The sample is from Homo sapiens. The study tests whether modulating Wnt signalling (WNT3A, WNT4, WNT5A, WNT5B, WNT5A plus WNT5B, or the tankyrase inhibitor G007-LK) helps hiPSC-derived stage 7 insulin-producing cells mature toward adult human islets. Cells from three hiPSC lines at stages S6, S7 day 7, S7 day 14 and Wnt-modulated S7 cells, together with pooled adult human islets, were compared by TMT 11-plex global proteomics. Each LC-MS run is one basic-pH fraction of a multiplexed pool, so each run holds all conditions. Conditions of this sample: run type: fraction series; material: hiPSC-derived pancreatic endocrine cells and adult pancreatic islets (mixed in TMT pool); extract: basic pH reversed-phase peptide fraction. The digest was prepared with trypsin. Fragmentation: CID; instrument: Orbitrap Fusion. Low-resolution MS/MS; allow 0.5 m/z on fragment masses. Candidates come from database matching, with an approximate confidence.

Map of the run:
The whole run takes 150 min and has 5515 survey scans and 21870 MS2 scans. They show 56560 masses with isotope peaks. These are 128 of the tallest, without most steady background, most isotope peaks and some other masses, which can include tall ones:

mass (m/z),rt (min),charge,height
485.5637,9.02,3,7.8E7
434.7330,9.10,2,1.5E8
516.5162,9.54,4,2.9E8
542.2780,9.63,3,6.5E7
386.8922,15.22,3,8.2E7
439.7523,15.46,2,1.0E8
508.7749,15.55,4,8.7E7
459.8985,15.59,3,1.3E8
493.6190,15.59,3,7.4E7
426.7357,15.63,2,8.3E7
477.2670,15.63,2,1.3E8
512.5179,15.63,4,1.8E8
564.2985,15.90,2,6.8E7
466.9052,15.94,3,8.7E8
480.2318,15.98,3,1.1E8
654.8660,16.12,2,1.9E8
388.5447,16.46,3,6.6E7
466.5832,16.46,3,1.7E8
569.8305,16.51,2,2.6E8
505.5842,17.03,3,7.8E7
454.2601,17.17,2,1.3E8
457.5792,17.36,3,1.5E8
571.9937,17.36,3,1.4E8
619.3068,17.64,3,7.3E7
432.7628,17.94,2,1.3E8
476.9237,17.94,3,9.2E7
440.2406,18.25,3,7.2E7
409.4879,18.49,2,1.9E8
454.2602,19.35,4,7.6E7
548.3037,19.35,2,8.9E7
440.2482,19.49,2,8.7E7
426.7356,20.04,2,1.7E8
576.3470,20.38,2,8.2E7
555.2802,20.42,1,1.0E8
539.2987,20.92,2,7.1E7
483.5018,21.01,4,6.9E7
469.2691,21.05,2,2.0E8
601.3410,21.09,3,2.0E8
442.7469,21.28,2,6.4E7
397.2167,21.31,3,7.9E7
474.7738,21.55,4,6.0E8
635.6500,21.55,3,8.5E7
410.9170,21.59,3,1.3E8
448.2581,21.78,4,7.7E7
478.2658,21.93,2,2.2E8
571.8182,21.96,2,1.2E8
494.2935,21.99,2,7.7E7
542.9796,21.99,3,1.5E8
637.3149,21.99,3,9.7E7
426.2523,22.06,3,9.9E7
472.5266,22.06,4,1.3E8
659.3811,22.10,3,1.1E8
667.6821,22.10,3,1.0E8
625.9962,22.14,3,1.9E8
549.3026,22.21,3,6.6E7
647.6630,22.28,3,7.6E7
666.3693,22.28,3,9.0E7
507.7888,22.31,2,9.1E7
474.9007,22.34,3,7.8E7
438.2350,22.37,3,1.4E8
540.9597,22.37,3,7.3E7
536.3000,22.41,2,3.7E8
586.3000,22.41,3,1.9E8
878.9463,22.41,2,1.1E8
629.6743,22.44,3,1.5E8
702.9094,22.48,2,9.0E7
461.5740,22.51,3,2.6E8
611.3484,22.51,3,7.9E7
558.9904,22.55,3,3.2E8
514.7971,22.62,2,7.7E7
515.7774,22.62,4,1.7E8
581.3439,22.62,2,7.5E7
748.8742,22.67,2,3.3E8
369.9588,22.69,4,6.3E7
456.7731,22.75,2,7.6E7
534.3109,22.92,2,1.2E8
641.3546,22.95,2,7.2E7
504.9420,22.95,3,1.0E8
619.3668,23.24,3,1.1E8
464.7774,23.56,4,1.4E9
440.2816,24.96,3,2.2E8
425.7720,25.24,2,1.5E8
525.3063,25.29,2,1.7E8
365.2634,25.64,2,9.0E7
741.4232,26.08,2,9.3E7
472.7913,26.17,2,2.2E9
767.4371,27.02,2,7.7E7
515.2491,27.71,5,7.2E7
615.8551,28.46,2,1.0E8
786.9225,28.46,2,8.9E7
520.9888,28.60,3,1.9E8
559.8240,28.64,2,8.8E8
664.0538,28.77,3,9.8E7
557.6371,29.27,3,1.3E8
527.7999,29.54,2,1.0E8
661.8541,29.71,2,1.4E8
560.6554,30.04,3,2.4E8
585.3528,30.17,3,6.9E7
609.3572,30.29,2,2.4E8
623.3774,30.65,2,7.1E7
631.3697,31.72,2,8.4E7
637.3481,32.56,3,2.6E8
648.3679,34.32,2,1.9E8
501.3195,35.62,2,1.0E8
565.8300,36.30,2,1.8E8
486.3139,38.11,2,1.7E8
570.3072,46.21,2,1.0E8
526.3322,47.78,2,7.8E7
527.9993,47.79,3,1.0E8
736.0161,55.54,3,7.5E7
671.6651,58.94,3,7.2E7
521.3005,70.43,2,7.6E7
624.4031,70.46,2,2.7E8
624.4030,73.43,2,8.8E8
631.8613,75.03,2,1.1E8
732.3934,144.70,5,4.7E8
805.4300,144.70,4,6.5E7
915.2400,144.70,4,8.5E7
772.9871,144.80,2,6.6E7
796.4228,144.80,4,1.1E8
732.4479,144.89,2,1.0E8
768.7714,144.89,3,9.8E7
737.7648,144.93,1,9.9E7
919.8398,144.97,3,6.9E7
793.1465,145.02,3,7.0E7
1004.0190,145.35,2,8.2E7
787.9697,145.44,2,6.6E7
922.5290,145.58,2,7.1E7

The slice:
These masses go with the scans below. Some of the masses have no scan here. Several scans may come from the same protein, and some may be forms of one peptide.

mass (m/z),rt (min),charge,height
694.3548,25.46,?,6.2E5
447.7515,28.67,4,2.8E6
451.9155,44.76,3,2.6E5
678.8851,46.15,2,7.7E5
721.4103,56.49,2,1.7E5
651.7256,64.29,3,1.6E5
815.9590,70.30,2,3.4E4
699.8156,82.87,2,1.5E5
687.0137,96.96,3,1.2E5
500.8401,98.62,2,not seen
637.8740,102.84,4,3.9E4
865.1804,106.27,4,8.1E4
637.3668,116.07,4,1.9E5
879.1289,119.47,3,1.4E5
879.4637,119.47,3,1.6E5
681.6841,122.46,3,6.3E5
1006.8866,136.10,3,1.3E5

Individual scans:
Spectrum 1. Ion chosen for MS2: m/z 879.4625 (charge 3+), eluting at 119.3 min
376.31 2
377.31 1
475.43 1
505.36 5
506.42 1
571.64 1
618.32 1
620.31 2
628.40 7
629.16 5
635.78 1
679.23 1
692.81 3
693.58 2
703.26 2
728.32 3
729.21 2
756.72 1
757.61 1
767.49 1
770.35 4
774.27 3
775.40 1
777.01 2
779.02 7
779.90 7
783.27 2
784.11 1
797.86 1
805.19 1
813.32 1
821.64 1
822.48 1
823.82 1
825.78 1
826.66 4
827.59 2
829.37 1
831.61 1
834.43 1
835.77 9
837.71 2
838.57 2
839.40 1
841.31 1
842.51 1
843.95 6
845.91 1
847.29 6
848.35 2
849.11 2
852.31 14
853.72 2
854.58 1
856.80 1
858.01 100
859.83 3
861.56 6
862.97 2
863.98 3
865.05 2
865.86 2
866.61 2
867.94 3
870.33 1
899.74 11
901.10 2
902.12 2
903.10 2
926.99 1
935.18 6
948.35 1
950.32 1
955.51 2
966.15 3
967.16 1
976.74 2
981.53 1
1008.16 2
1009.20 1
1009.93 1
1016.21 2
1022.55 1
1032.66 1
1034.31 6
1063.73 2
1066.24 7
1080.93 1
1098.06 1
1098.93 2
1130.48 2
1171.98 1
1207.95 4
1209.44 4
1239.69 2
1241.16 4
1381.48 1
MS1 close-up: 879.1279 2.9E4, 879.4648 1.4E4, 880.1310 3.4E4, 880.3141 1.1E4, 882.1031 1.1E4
Assigned peaks:
* 376.31 = y1 +K(tmt)
* 505.36 = y2 +E
* 838.57 = y5 +AM(ox)D
* 976.74 = y13^2
* 628.40 = b6^2
* 728.32 = b8^2 +EA
* 779.02 = b9^2 +T
* 835.77 = b10^2 +L
* 899.74 = b11^2 +Q
* 935.18 = b12^2 +A
* 1066.24 = b14^2 +M(ox)D
* 506.42 = y2 iso1
* 839.40 = y5 iso1
Candidate peptides:
- (tmt)-FC(cam)FVK(tmt)DEATLQAM(ox)DEK(tmt) as its M+1 isotope (secure, 99%)

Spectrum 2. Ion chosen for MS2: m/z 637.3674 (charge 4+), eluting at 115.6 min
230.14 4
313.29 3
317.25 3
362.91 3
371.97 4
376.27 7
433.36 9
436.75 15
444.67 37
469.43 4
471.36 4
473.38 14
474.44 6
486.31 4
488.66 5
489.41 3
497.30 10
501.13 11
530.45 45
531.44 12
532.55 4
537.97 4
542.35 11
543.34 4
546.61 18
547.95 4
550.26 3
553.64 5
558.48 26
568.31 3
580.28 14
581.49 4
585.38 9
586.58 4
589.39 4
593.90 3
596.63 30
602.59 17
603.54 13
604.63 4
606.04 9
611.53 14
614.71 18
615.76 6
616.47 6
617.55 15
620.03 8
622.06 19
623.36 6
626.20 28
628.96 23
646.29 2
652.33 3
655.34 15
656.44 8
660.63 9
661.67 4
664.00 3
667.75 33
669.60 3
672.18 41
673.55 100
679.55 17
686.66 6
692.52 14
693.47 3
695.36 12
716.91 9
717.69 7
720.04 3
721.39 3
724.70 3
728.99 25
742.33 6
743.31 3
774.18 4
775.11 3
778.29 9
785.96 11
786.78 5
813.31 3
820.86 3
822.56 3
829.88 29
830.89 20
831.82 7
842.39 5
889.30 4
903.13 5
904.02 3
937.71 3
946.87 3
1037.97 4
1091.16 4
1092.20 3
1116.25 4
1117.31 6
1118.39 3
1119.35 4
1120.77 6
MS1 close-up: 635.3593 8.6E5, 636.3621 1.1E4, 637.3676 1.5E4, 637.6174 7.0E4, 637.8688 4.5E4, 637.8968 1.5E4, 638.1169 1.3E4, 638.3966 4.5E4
Assigned peaks:
* 376.27 = y1 +K(tmt)
* 473.38 = y2 +P
* 530.45 = y3 +G
* 444.67 = y4^2 +K(tmt)
* 501.13 = y5^2 +L
* 614.71 = y7^2 +LN
* 672.18 = y8^2 +D
* 785.96 = y10^2 +DI
* 829.88 = y11^2 +S
* 903.13 = y12^2 +M(ox)
* 317.25 = b1 +(tmt)-S
* 542.35 = b3 +PQ
* 655.34 = b4 +I
* 742.33 = b5 +S
* 546.61 = b8^2 +M(ox)SD
* 660.63 = b10^2 +ID
* 716.91 = b11^2 +L
* 596.63 = y12-H2O^3
* 602.59 = y12^3 or b9^2
* 474.44 = y2 iso1
* 531.44 = y3 iso1
* 543.34 = b3 iso1
* 656.44 = b4 iso1
* 743.31 = b5 iso1
Candidate peptides:
- (tmt)-SPQISM(ox)SDIDLNLK(tmt)GPK(tmt) (secure, 99%)

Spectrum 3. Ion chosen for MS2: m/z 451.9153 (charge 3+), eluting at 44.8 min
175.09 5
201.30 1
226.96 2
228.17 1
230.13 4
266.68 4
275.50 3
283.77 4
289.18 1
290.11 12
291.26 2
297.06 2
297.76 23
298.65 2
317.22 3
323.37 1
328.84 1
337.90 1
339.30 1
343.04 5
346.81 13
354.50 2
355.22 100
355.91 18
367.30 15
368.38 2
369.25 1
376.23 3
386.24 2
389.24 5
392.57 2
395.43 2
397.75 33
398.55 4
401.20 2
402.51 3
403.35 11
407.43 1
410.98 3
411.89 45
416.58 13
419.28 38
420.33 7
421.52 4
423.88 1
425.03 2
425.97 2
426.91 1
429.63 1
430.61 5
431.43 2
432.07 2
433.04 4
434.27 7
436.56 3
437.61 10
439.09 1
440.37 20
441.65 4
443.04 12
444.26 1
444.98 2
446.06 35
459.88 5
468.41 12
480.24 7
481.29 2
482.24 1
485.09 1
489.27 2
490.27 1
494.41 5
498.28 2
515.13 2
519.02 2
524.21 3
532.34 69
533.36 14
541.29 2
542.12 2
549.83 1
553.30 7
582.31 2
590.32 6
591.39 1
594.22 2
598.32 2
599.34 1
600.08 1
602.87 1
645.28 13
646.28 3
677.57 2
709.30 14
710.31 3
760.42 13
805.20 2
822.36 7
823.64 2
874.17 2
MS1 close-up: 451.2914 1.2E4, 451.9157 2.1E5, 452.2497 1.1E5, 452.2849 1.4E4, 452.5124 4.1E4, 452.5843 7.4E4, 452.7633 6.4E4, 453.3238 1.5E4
Assigned peaks:
* 175.09 = y1 +R
* 290.11 = y2 +D
* 419.28 = y3 +E
* 532.34 = y4 +L
* 266.68 = y4^2
* 645.28 = y5 +L
* 760.42 = y6 +D
* 437.61 = y7^2 +N
* 494.41 = y8^2 +L
* 367.30 = b1 +(tmt)-H
* 480.24 = b2 +L
* 297.76 = b3^2 +N
* 709.30 = b4 +D
* 355.22 = b4^2
* 822.36 = b5 +L
* 411.89 = b5^2
* 468.41 = b6^2 +L
* 590.32 = b8^2 +ED
* 401.20 = y3-H2O
* 446.06 = prec-H2O^3
* 368.38 = b1 iso1
* 420.33 = y3 iso1
* 481.29 = b2 iso1
* 533.36 = y4 iso1
* 646.28 = y5 iso1
* 710.31 = b4 iso1
Candidate peptides:
- (tmt)-HLNDLLEDR (secure, 99%)

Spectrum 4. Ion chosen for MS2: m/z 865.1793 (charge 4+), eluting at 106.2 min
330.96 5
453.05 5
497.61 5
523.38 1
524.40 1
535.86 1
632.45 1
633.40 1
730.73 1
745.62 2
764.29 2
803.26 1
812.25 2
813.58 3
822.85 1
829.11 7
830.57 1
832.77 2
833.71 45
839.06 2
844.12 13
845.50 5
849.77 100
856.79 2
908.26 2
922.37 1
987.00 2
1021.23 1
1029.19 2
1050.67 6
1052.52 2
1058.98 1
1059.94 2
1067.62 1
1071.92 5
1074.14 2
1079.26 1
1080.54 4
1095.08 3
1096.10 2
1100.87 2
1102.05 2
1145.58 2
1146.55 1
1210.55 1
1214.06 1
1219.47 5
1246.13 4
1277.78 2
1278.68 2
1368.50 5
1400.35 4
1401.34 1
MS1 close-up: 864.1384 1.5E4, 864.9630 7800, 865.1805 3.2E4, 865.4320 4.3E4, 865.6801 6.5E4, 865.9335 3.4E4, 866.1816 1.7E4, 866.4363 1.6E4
Assigned peaks:
* 330.96 = y5^2
* 453.05 = y7^2 +ED
* 1095.08 = y16^2
* 1145.58 = y17^2 +T
* 1219.47 = y18^2 +F
* 1277.78 = b18^2
* 1050.67 = y15-H2O^2
Candidate peptides:
- (tmt)-LM(ox)AAM(ox)EIFTAQQQEDIK(tmt)DEDEREAR (probable, 90%)

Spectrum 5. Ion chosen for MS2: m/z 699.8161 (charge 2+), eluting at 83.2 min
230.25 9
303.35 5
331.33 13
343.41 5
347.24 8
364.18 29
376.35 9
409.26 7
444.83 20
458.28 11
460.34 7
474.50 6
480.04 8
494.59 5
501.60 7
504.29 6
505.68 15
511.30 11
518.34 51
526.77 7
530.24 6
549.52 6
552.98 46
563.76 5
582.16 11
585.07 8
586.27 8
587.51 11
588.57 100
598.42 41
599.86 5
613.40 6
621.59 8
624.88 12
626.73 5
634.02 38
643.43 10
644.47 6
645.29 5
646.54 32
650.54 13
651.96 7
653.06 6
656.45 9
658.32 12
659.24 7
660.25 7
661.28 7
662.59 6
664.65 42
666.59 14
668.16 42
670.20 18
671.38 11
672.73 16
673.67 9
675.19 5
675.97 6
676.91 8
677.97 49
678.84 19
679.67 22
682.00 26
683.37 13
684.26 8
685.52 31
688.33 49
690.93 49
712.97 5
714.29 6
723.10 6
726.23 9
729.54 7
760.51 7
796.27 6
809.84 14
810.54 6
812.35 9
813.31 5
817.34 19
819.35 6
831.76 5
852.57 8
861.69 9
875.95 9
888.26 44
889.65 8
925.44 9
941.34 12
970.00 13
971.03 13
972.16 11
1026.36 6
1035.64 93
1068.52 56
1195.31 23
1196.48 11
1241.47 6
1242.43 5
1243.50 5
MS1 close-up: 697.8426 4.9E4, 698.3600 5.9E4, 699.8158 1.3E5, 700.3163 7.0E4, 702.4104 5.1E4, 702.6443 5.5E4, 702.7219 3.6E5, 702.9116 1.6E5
Assigned peaks:
* 364.18 = y3 +C(cam)AN
* 511.30 = y4 +F
* 582.16 = y5 +A
* 941.34 = y8 +PDM(ox)
* 458.28 = b2 +(tmt)-LD
* 670.20 = b4 +PD
* 817.34 = b5 +M(ox)
* 888.26 = b6 +A
* 1035.64 = b7 +F
* 1195.31 = b8 +C(cam)
* 690.93 = prec-H2O^2
* 1196.48 = b8 iso1
Candidate peptides:
- (tmt)-LDPDM(ox)AFC(cam)AN (secure, 98%)

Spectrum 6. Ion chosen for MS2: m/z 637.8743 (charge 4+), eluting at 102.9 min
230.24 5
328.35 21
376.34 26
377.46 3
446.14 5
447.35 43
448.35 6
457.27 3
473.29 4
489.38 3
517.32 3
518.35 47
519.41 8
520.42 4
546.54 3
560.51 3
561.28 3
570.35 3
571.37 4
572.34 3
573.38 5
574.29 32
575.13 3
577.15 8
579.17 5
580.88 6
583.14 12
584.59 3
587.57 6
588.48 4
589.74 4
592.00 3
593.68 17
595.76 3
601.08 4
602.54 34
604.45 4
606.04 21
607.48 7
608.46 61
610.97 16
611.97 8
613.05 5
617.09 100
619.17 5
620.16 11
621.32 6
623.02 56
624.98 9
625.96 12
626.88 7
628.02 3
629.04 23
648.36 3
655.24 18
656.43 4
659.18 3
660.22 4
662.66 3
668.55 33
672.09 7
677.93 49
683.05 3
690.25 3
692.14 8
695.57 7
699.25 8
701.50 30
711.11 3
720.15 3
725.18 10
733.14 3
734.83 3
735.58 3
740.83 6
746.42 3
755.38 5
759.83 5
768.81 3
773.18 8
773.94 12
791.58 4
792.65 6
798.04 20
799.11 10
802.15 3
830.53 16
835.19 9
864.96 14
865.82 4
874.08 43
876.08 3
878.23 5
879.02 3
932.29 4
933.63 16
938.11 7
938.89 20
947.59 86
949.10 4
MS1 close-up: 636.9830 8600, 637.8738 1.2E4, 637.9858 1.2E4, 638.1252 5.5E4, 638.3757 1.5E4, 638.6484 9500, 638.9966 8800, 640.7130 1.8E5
Assigned peaks:
* 376.34 = y1 +K(tmt)
* 447.35 = y2 +A
* 518.35 = y3 +A
* 655.24 = y4 +H
* 328.35 = y4^2
* 457.27 = b2 +(tmt)-VQ
* 570.35 = b3 +L
* 699.25 = b4 +E
* 668.55 = b10^2
* 773.94 = b12^2 +PL
* 830.53 = b13^2 +N
* 874.08 = b14^2 +S
* 947.59 = b15^2 +F
* 677.93 = b16^3 +H
* 701.50 = b17^3 +A
* 725.18 = b18^3 +A
* 864.96 = b14-H2O^2
* 377.46 = y1 iso1
* 448.35 = y2 iso1
* 519.41 = y3 iso1
* 656.43 = y4 iso1
Candidate peptides:
- (tmt)-VQLEVGR(me2)PQAPLNSFHAAK(tmt) (probable, 85%)

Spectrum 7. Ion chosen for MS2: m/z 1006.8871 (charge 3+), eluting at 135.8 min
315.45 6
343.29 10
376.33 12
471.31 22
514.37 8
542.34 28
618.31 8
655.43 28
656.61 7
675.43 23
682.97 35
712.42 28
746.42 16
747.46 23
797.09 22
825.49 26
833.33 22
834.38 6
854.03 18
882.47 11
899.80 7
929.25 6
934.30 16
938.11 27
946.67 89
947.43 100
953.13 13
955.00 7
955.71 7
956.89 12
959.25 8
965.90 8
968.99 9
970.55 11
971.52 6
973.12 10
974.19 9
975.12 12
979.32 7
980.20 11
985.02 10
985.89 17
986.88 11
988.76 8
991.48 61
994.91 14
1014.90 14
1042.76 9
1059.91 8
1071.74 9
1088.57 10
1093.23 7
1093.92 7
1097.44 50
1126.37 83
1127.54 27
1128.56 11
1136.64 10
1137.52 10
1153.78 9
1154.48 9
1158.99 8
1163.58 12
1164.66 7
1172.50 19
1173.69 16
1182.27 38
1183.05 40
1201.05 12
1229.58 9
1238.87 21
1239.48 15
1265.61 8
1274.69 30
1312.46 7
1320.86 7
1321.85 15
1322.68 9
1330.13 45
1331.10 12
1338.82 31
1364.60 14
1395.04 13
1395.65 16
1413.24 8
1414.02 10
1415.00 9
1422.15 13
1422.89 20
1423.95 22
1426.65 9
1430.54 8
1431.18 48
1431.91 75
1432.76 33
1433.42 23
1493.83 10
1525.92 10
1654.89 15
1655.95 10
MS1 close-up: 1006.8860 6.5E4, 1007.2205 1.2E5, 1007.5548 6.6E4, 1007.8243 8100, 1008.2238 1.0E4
Assigned peaks: none made
Candidate peptides: unassigned

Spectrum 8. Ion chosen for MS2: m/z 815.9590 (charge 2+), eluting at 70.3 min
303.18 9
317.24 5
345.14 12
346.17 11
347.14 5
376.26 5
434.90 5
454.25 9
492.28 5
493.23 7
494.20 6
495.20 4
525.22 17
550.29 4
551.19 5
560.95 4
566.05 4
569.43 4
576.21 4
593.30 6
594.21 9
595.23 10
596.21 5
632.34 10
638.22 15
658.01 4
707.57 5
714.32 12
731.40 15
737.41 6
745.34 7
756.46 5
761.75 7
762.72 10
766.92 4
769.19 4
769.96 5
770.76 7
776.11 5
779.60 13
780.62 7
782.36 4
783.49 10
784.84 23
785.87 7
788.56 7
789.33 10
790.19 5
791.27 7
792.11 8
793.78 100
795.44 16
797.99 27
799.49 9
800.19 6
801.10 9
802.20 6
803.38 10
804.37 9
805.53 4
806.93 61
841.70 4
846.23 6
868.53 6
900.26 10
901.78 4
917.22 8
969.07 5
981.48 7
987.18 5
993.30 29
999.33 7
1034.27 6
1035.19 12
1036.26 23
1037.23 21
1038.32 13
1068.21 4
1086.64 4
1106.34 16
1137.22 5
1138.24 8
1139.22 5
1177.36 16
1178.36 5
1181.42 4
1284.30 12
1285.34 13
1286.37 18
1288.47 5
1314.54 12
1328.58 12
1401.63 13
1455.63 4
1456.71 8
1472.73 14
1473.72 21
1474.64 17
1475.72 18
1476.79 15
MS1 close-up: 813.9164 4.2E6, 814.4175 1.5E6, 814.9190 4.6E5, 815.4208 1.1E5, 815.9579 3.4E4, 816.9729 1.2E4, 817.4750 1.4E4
Assigned peaks:
* 303.18 = y2 +QR
* 632.34 = y5 +SLE
* 745.34 = y6 +I
* 846.23 = y7 +T
* 993.30 = y8 +F
* 1106.34 = y9 +I
* 1177.36 = y10 +A
* 1314.54 = y11 +H
* 454.25 = b2 +(tmt)-SH
* 525.22 = b3 +A
* 638.22 = b4 +I
* 999.33 = b7 +FTI
* 1328.58 = b10 +SLE
* 1456.71 = b11 +Q
* 981.48 = b7-H2O
* 1181.42 = b9-H2O
* 806.93 = prec-H2O^2
* 1178.36 = y10 iso1
Candidate peptides:
- (tmt)-SHAIFTISLEQR (uncertain, 50%)
- (tmt)-SHAIFTISIEQR (uncertain, 50%)
Leucine and isoleucine cannot be told apart here.

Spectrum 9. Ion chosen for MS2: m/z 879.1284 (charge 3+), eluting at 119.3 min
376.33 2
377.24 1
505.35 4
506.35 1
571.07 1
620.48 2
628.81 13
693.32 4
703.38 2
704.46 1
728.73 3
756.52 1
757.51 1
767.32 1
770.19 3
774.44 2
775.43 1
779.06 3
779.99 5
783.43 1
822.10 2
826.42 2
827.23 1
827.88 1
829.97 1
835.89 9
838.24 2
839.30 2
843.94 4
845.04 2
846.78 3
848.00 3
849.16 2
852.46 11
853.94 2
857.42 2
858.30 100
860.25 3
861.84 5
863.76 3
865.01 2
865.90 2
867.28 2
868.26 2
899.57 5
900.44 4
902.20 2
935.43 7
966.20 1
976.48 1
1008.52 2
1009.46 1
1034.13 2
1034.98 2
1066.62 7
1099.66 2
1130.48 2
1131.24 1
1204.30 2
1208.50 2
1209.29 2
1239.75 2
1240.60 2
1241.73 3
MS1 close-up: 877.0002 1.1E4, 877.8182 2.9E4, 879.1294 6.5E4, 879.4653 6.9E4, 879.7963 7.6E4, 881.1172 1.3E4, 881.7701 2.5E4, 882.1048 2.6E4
Assigned peaks:
* 505.35 = y2 +EK(tmt)
* 838.24 = y5 +AM(ox)D
* 628.81 = b6^2
* 728.73 = b8^2 +EA
* 779.06 = b9^2 +T
* 835.89 = b10^2 +L
* 899.57 = b11^2 +Q
* 826.42 = b10-H2O^2
* 506.35 = y2 iso1
Candidate peptides:
- (tmt)-FC(cam)FVK(tmt)DEATLQAM(ox)DEK(tmt) (secure, 99%)

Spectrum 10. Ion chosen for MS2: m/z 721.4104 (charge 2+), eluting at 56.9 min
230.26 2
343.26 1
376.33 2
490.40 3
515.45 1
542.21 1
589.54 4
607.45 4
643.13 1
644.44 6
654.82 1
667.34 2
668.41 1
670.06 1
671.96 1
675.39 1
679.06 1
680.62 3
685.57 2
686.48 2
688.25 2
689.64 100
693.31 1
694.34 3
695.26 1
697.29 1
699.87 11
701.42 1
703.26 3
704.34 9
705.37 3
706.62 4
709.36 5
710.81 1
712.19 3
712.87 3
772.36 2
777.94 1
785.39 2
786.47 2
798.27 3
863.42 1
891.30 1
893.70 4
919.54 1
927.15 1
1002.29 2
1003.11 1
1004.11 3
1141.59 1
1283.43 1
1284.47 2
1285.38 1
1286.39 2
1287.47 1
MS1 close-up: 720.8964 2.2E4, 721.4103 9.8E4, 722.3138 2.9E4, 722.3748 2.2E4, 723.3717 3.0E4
Assigned peaks:
* 644.44 = b4
Candidate peptides:
- (tmt)-ATIEQFM(ox)K(tmt) (probable, 90%)

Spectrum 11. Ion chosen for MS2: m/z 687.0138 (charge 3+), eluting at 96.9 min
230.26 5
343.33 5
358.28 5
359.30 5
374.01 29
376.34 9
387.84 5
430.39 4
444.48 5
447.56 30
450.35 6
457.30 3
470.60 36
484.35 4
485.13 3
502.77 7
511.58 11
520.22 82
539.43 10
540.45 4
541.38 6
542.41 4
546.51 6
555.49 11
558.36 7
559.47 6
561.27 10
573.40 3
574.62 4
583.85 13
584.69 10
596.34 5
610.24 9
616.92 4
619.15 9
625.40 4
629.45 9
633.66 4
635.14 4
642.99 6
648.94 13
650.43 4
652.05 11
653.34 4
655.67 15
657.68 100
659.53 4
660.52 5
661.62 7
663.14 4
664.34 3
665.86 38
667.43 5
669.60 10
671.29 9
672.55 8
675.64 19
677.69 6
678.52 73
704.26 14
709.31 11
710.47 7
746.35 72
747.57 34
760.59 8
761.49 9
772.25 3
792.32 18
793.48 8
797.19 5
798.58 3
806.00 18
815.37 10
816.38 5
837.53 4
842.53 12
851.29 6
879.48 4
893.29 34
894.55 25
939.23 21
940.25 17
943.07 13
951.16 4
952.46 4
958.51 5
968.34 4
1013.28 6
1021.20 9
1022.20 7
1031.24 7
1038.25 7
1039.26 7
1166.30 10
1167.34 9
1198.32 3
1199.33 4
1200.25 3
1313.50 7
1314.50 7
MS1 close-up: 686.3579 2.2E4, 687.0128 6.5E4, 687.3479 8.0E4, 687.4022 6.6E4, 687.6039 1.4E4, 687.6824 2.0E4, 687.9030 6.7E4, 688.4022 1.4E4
Assigned peaks:
* 746.35 = y6
* 893.29 = y7 +F
* 447.56 = y7^2
* 1021.20 = y8 +Q
* 511.58 = y8^2
* 561.27 = y9^2 +V
* 851.29 = y14^2
* 358.28 = b1 +(tmt)-Q
* 629.45 = b4 +PSS
* 792.32 = b5 +Y
* 939.23 = b6 +F
* 520.22 = b7^2 +V
* 1166.30 = b8 +Q
* 583.85 = b8^2
* 1313.50 = b9 +F
* 657.68 = b9^2
* 943.07 = b14^2
* 842.53 = y14-H2O^2
* 793.48 = b5 iso1
* 1022.20 = y8 iso1
* 1167.34 = b8 iso1
* 1314.50 = b9 iso1
Candidate peptides:
- (tmt)-QPSSYFVQFPQAM(ox)QR (secure, 99%)

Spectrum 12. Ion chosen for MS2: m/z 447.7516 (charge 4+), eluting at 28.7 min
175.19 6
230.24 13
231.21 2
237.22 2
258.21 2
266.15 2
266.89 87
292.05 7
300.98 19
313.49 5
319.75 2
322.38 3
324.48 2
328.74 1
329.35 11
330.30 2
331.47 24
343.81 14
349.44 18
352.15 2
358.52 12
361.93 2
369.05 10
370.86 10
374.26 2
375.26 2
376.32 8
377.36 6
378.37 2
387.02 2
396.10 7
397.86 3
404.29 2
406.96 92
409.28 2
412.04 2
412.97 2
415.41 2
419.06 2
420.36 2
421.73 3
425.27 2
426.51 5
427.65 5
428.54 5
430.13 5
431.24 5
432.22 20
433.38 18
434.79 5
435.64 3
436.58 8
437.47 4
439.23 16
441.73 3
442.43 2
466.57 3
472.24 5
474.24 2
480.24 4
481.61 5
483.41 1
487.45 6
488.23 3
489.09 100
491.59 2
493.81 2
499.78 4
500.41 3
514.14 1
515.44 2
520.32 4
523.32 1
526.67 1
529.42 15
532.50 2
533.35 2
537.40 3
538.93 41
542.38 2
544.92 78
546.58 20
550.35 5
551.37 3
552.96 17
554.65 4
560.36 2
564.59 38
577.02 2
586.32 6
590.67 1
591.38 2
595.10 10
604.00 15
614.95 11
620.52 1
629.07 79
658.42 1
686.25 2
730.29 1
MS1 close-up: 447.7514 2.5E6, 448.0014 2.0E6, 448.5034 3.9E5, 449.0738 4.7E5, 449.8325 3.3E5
Assigned peaks:
* 175.19 = y1 +R
* 266.89 = y2^2 +K(tmt)
* 331.47 = y3^2 +E
* 489.09 = y5^2 +WE
* 546.58 = y6^2 +D
* 604.00 = y7^2 +D
* 329.35 = b1 +(tmt)-V
* 349.44 = b4^2 +PRD
* 406.96 = b5^2 +D
* 564.59 = b7^2 +WE
* 629.07 = b8^2 +E
* 538.93 = b9^3 +K(tmt)
Candidate peptides:
- (tmt)-VPRDDWEEK(tmt)R (secure, 98%)

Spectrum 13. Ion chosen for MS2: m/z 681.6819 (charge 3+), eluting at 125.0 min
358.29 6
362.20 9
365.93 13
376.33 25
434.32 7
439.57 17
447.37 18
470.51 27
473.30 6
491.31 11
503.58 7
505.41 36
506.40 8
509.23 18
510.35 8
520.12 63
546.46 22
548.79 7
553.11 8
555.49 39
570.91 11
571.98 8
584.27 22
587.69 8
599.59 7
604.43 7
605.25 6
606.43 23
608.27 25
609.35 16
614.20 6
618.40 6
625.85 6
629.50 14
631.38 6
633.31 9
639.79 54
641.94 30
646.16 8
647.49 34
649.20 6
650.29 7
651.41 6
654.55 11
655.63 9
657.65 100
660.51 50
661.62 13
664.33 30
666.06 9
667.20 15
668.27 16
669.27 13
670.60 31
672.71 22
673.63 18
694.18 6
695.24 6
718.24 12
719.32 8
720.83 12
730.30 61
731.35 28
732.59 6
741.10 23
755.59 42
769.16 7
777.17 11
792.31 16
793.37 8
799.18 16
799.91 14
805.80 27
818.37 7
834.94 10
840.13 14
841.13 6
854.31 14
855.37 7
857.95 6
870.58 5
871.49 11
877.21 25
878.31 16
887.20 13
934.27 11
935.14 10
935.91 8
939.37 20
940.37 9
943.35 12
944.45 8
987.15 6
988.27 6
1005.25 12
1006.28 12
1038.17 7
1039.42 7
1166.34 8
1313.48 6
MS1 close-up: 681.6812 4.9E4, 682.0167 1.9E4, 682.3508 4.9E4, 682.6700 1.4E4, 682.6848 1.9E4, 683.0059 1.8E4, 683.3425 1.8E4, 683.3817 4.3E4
Relative to scan 11, this peptide measures about 16.00 Da lighter. Recurring here: scan 11's b1, b5, b6, b7^2, b8, b9 and b9^2. Moved by the same mass, divided by the ion's charge: scan 11's y6 to 730.30, y7 to 877.21, y7^2 to 439.57, y8 to 1005.25, y9^2 to 553.11.
Assigned peaks:
* 434.32 = y3 +MQR
* 505.41 = y4 +A
* 633.31 = y5 +Q
* 730.30 = y6 +P
* 877.21 = y7 +F
* 439.57 = y7^2
* 1005.25 = y8 +Q
* 553.11 = y9^2 +V
* 358.29 = b1 +(tmt)-Q
* 792.31 = b5
* 939.37 = b6 +F
* 520.12 = b7^2 +V
* 1166.34 = b8 +Q
* 1313.48 = b9 +F
* 657.65 = b9^2
* 506.40 = y4 iso1
* 731.35 = y6 iso1
* 793.37 = b5 iso1
* 878.31 = y7 iso1
* 940.37 = b6 iso1
Candidate peptides:
- (tmt)-QPSSYFVQFPQAMQR (probable, 90%)

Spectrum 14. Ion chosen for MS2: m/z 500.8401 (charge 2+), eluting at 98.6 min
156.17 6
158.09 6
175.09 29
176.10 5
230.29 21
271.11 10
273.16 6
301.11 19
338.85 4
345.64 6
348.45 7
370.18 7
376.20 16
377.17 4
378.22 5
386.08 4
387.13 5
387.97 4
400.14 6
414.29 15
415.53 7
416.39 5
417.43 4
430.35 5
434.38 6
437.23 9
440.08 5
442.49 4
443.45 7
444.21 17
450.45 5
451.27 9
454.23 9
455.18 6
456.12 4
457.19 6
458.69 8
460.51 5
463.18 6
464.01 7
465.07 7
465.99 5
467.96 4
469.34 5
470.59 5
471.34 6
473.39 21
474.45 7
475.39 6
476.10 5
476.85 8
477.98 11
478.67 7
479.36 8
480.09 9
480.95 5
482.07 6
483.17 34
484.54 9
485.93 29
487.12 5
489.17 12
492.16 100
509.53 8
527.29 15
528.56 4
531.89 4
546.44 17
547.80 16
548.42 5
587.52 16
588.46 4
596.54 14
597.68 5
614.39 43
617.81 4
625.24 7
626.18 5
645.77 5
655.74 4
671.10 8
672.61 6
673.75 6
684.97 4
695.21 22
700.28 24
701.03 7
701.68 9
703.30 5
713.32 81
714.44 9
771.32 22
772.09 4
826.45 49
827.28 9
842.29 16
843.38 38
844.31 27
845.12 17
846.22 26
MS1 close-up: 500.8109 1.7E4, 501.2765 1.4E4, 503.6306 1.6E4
Assigned peaks:
* 175.09 = y1 +R
* 387.13 = y3 +VL
* 587.52 = y5 +LS
* 700.28 = y6 +L
* 301.11 = b1 +(tmt)-A
* 414.29 = b2 +L
* 527.29 = b3 +L
* 614.39 = b4 +S
* 713.32 = b5 +V
* 826.45 = b6 +L
* 271.11 = y2-NH3
* 370.18 = y3-NH3
* 273.16 = a1
* 492.16 = prec-H2O^2
* 588.46 = y5 iso1
* 714.44 = b5 iso1
* 827.28 = b6 iso1
Candidate peptides:
- (tmt)-ALLSVLR (probable, 85%)
- (tmt)-ALLSVIR (outside chance, 10%)
Leucine and isoleucine cannot be told apart here.

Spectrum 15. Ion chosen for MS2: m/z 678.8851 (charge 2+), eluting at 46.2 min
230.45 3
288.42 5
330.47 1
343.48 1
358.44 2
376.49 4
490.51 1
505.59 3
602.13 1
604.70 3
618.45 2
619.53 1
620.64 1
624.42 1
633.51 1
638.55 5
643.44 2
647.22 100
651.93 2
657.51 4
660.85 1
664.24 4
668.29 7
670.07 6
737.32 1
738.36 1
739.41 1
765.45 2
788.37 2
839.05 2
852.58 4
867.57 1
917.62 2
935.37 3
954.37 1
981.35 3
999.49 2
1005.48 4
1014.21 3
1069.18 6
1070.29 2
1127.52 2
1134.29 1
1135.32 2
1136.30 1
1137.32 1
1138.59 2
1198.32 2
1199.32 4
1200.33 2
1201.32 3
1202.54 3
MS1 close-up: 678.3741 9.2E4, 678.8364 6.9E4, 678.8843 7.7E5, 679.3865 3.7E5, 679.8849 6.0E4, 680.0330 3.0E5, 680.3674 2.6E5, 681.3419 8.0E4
Assigned peaks:
* 376.49 = y1 +K(tmt)
* 999.49 = y6
* 670.07 = prec-H2O^2
Candidate peptides:
- (tmt)-QM(ox)SFLEK(tmt) (probable, 90%)

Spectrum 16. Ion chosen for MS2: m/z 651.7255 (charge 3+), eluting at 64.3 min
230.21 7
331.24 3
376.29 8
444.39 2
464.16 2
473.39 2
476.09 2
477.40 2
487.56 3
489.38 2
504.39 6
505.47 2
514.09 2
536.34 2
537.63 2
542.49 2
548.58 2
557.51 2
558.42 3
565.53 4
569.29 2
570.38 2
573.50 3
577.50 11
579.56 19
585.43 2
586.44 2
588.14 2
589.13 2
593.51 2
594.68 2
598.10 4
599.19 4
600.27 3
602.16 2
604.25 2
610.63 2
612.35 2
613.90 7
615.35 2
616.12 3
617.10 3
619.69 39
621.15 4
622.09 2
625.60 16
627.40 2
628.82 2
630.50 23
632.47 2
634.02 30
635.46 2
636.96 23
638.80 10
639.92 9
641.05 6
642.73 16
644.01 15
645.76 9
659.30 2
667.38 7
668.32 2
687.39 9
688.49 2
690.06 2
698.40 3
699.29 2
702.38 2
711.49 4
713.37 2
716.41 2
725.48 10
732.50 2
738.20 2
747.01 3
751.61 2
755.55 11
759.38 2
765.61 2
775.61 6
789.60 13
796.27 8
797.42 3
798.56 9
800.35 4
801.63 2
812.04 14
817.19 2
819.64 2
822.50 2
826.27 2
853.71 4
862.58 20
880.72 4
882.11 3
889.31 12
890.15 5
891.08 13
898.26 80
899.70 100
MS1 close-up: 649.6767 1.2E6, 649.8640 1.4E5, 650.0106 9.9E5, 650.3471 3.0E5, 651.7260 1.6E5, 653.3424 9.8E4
Assigned peaks:
* 376.29 = y1 +K(tmt)
* 504.39 = y2 +Q
* 667.38 = y3 +Y
* 577.50 = y5^2 +K(tmt)E
* 634.02 = y6^2 +L
* 755.55 = y8^2 +NE
* 812.04 = y9^2 +L
* 331.24 = b1 +(tmt)-T
* 444.39 = b2 +L
* 558.42 = b3 +N
* 687.39 = b4 +E
* 800.35 = b5 +L
* 579.56 = b6^2 +K(tmt)
* 644.01 = b7^2 +E
* 725.48 = b8^2 +Y
* 789.60 = b9^2 +Q
* 645.76 = prec-H2O^3
* 505.47 = y2 iso1
* 668.32 = y3 iso1
* 688.49 = b4 iso1
Candidate peptides:
- (tmt)-TLNELK(tmt)EYQK(tmt) (secure, 99%)

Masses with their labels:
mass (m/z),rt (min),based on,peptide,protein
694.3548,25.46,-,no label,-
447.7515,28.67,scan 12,(tmt)-VPRDDWEEK(tmt)R,MATR3
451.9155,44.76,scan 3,(tmt)-HLNDLLEDR,KIF4A (or a close relative)
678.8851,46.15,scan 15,(tmt)-QM(ox)SFLEK(tmt),TCF25
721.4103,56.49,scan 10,(tmt)-ATIEQFM(ox)K(tmt),BAG1
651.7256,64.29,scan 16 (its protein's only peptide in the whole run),(tmt)-TLNELK(tmt)EYQK(tmt),TTC17 (rests on one peptide)
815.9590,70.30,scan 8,(tmt)-SHAIFTISLEQR (I or L uncertain),KIF4A (or a close relative)
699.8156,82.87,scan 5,(tmt)-LDPDM(ox)AFC(cam)AN,PLOD1
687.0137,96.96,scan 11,(tmt)-QPSSYFVQFPQAM(ox)QR,KYAT1
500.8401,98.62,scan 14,(tmt)-ALLSVLR,WDFY3 (or a close relative)
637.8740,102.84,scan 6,(tmt)-VQLEVGR(me2)PQAPLNSFHAAK(tmt),MIDEAS
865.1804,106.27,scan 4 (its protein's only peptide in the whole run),(tmt)-LM(ox)AAM(ox)EIFTAQQQEDIK(tmt)DEDEREAR,FAF1 (rests on one peptide)
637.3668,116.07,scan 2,(tmt)-SPQISM(ox)SDIDLNLK(tmt)GPK(tmt),AHNAK
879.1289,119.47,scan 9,(tmt)-FC(cam)FVK(tmt)DEATLQAM(ox)DEK(tmt),KYAT1
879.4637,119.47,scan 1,(tmt)-FC(cam)FVK(tmt)DEATLQAM(ox)DEK(tmt) as its M+1 isotope,KYAT1
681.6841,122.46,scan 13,(tmt)-QPSSYFVQFPQAMQR,KYAT1
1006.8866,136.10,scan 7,no label,-

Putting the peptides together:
- Scans 1, 9, 11 and 13: 2 peptides of Kynurenine--oxoglutarate transaminase 1 (KYAT1, Q16773). These scans cover residues 301-315 and 399-414 of its 422 residues.
- Scans 3 and 8: 2 peptides of Chromosome-associated kinesin KIF4A (KIF4A, O95239). These scans cover residues 212-223 and 763-771 of its 1232 residues. Each could also come from a close relative.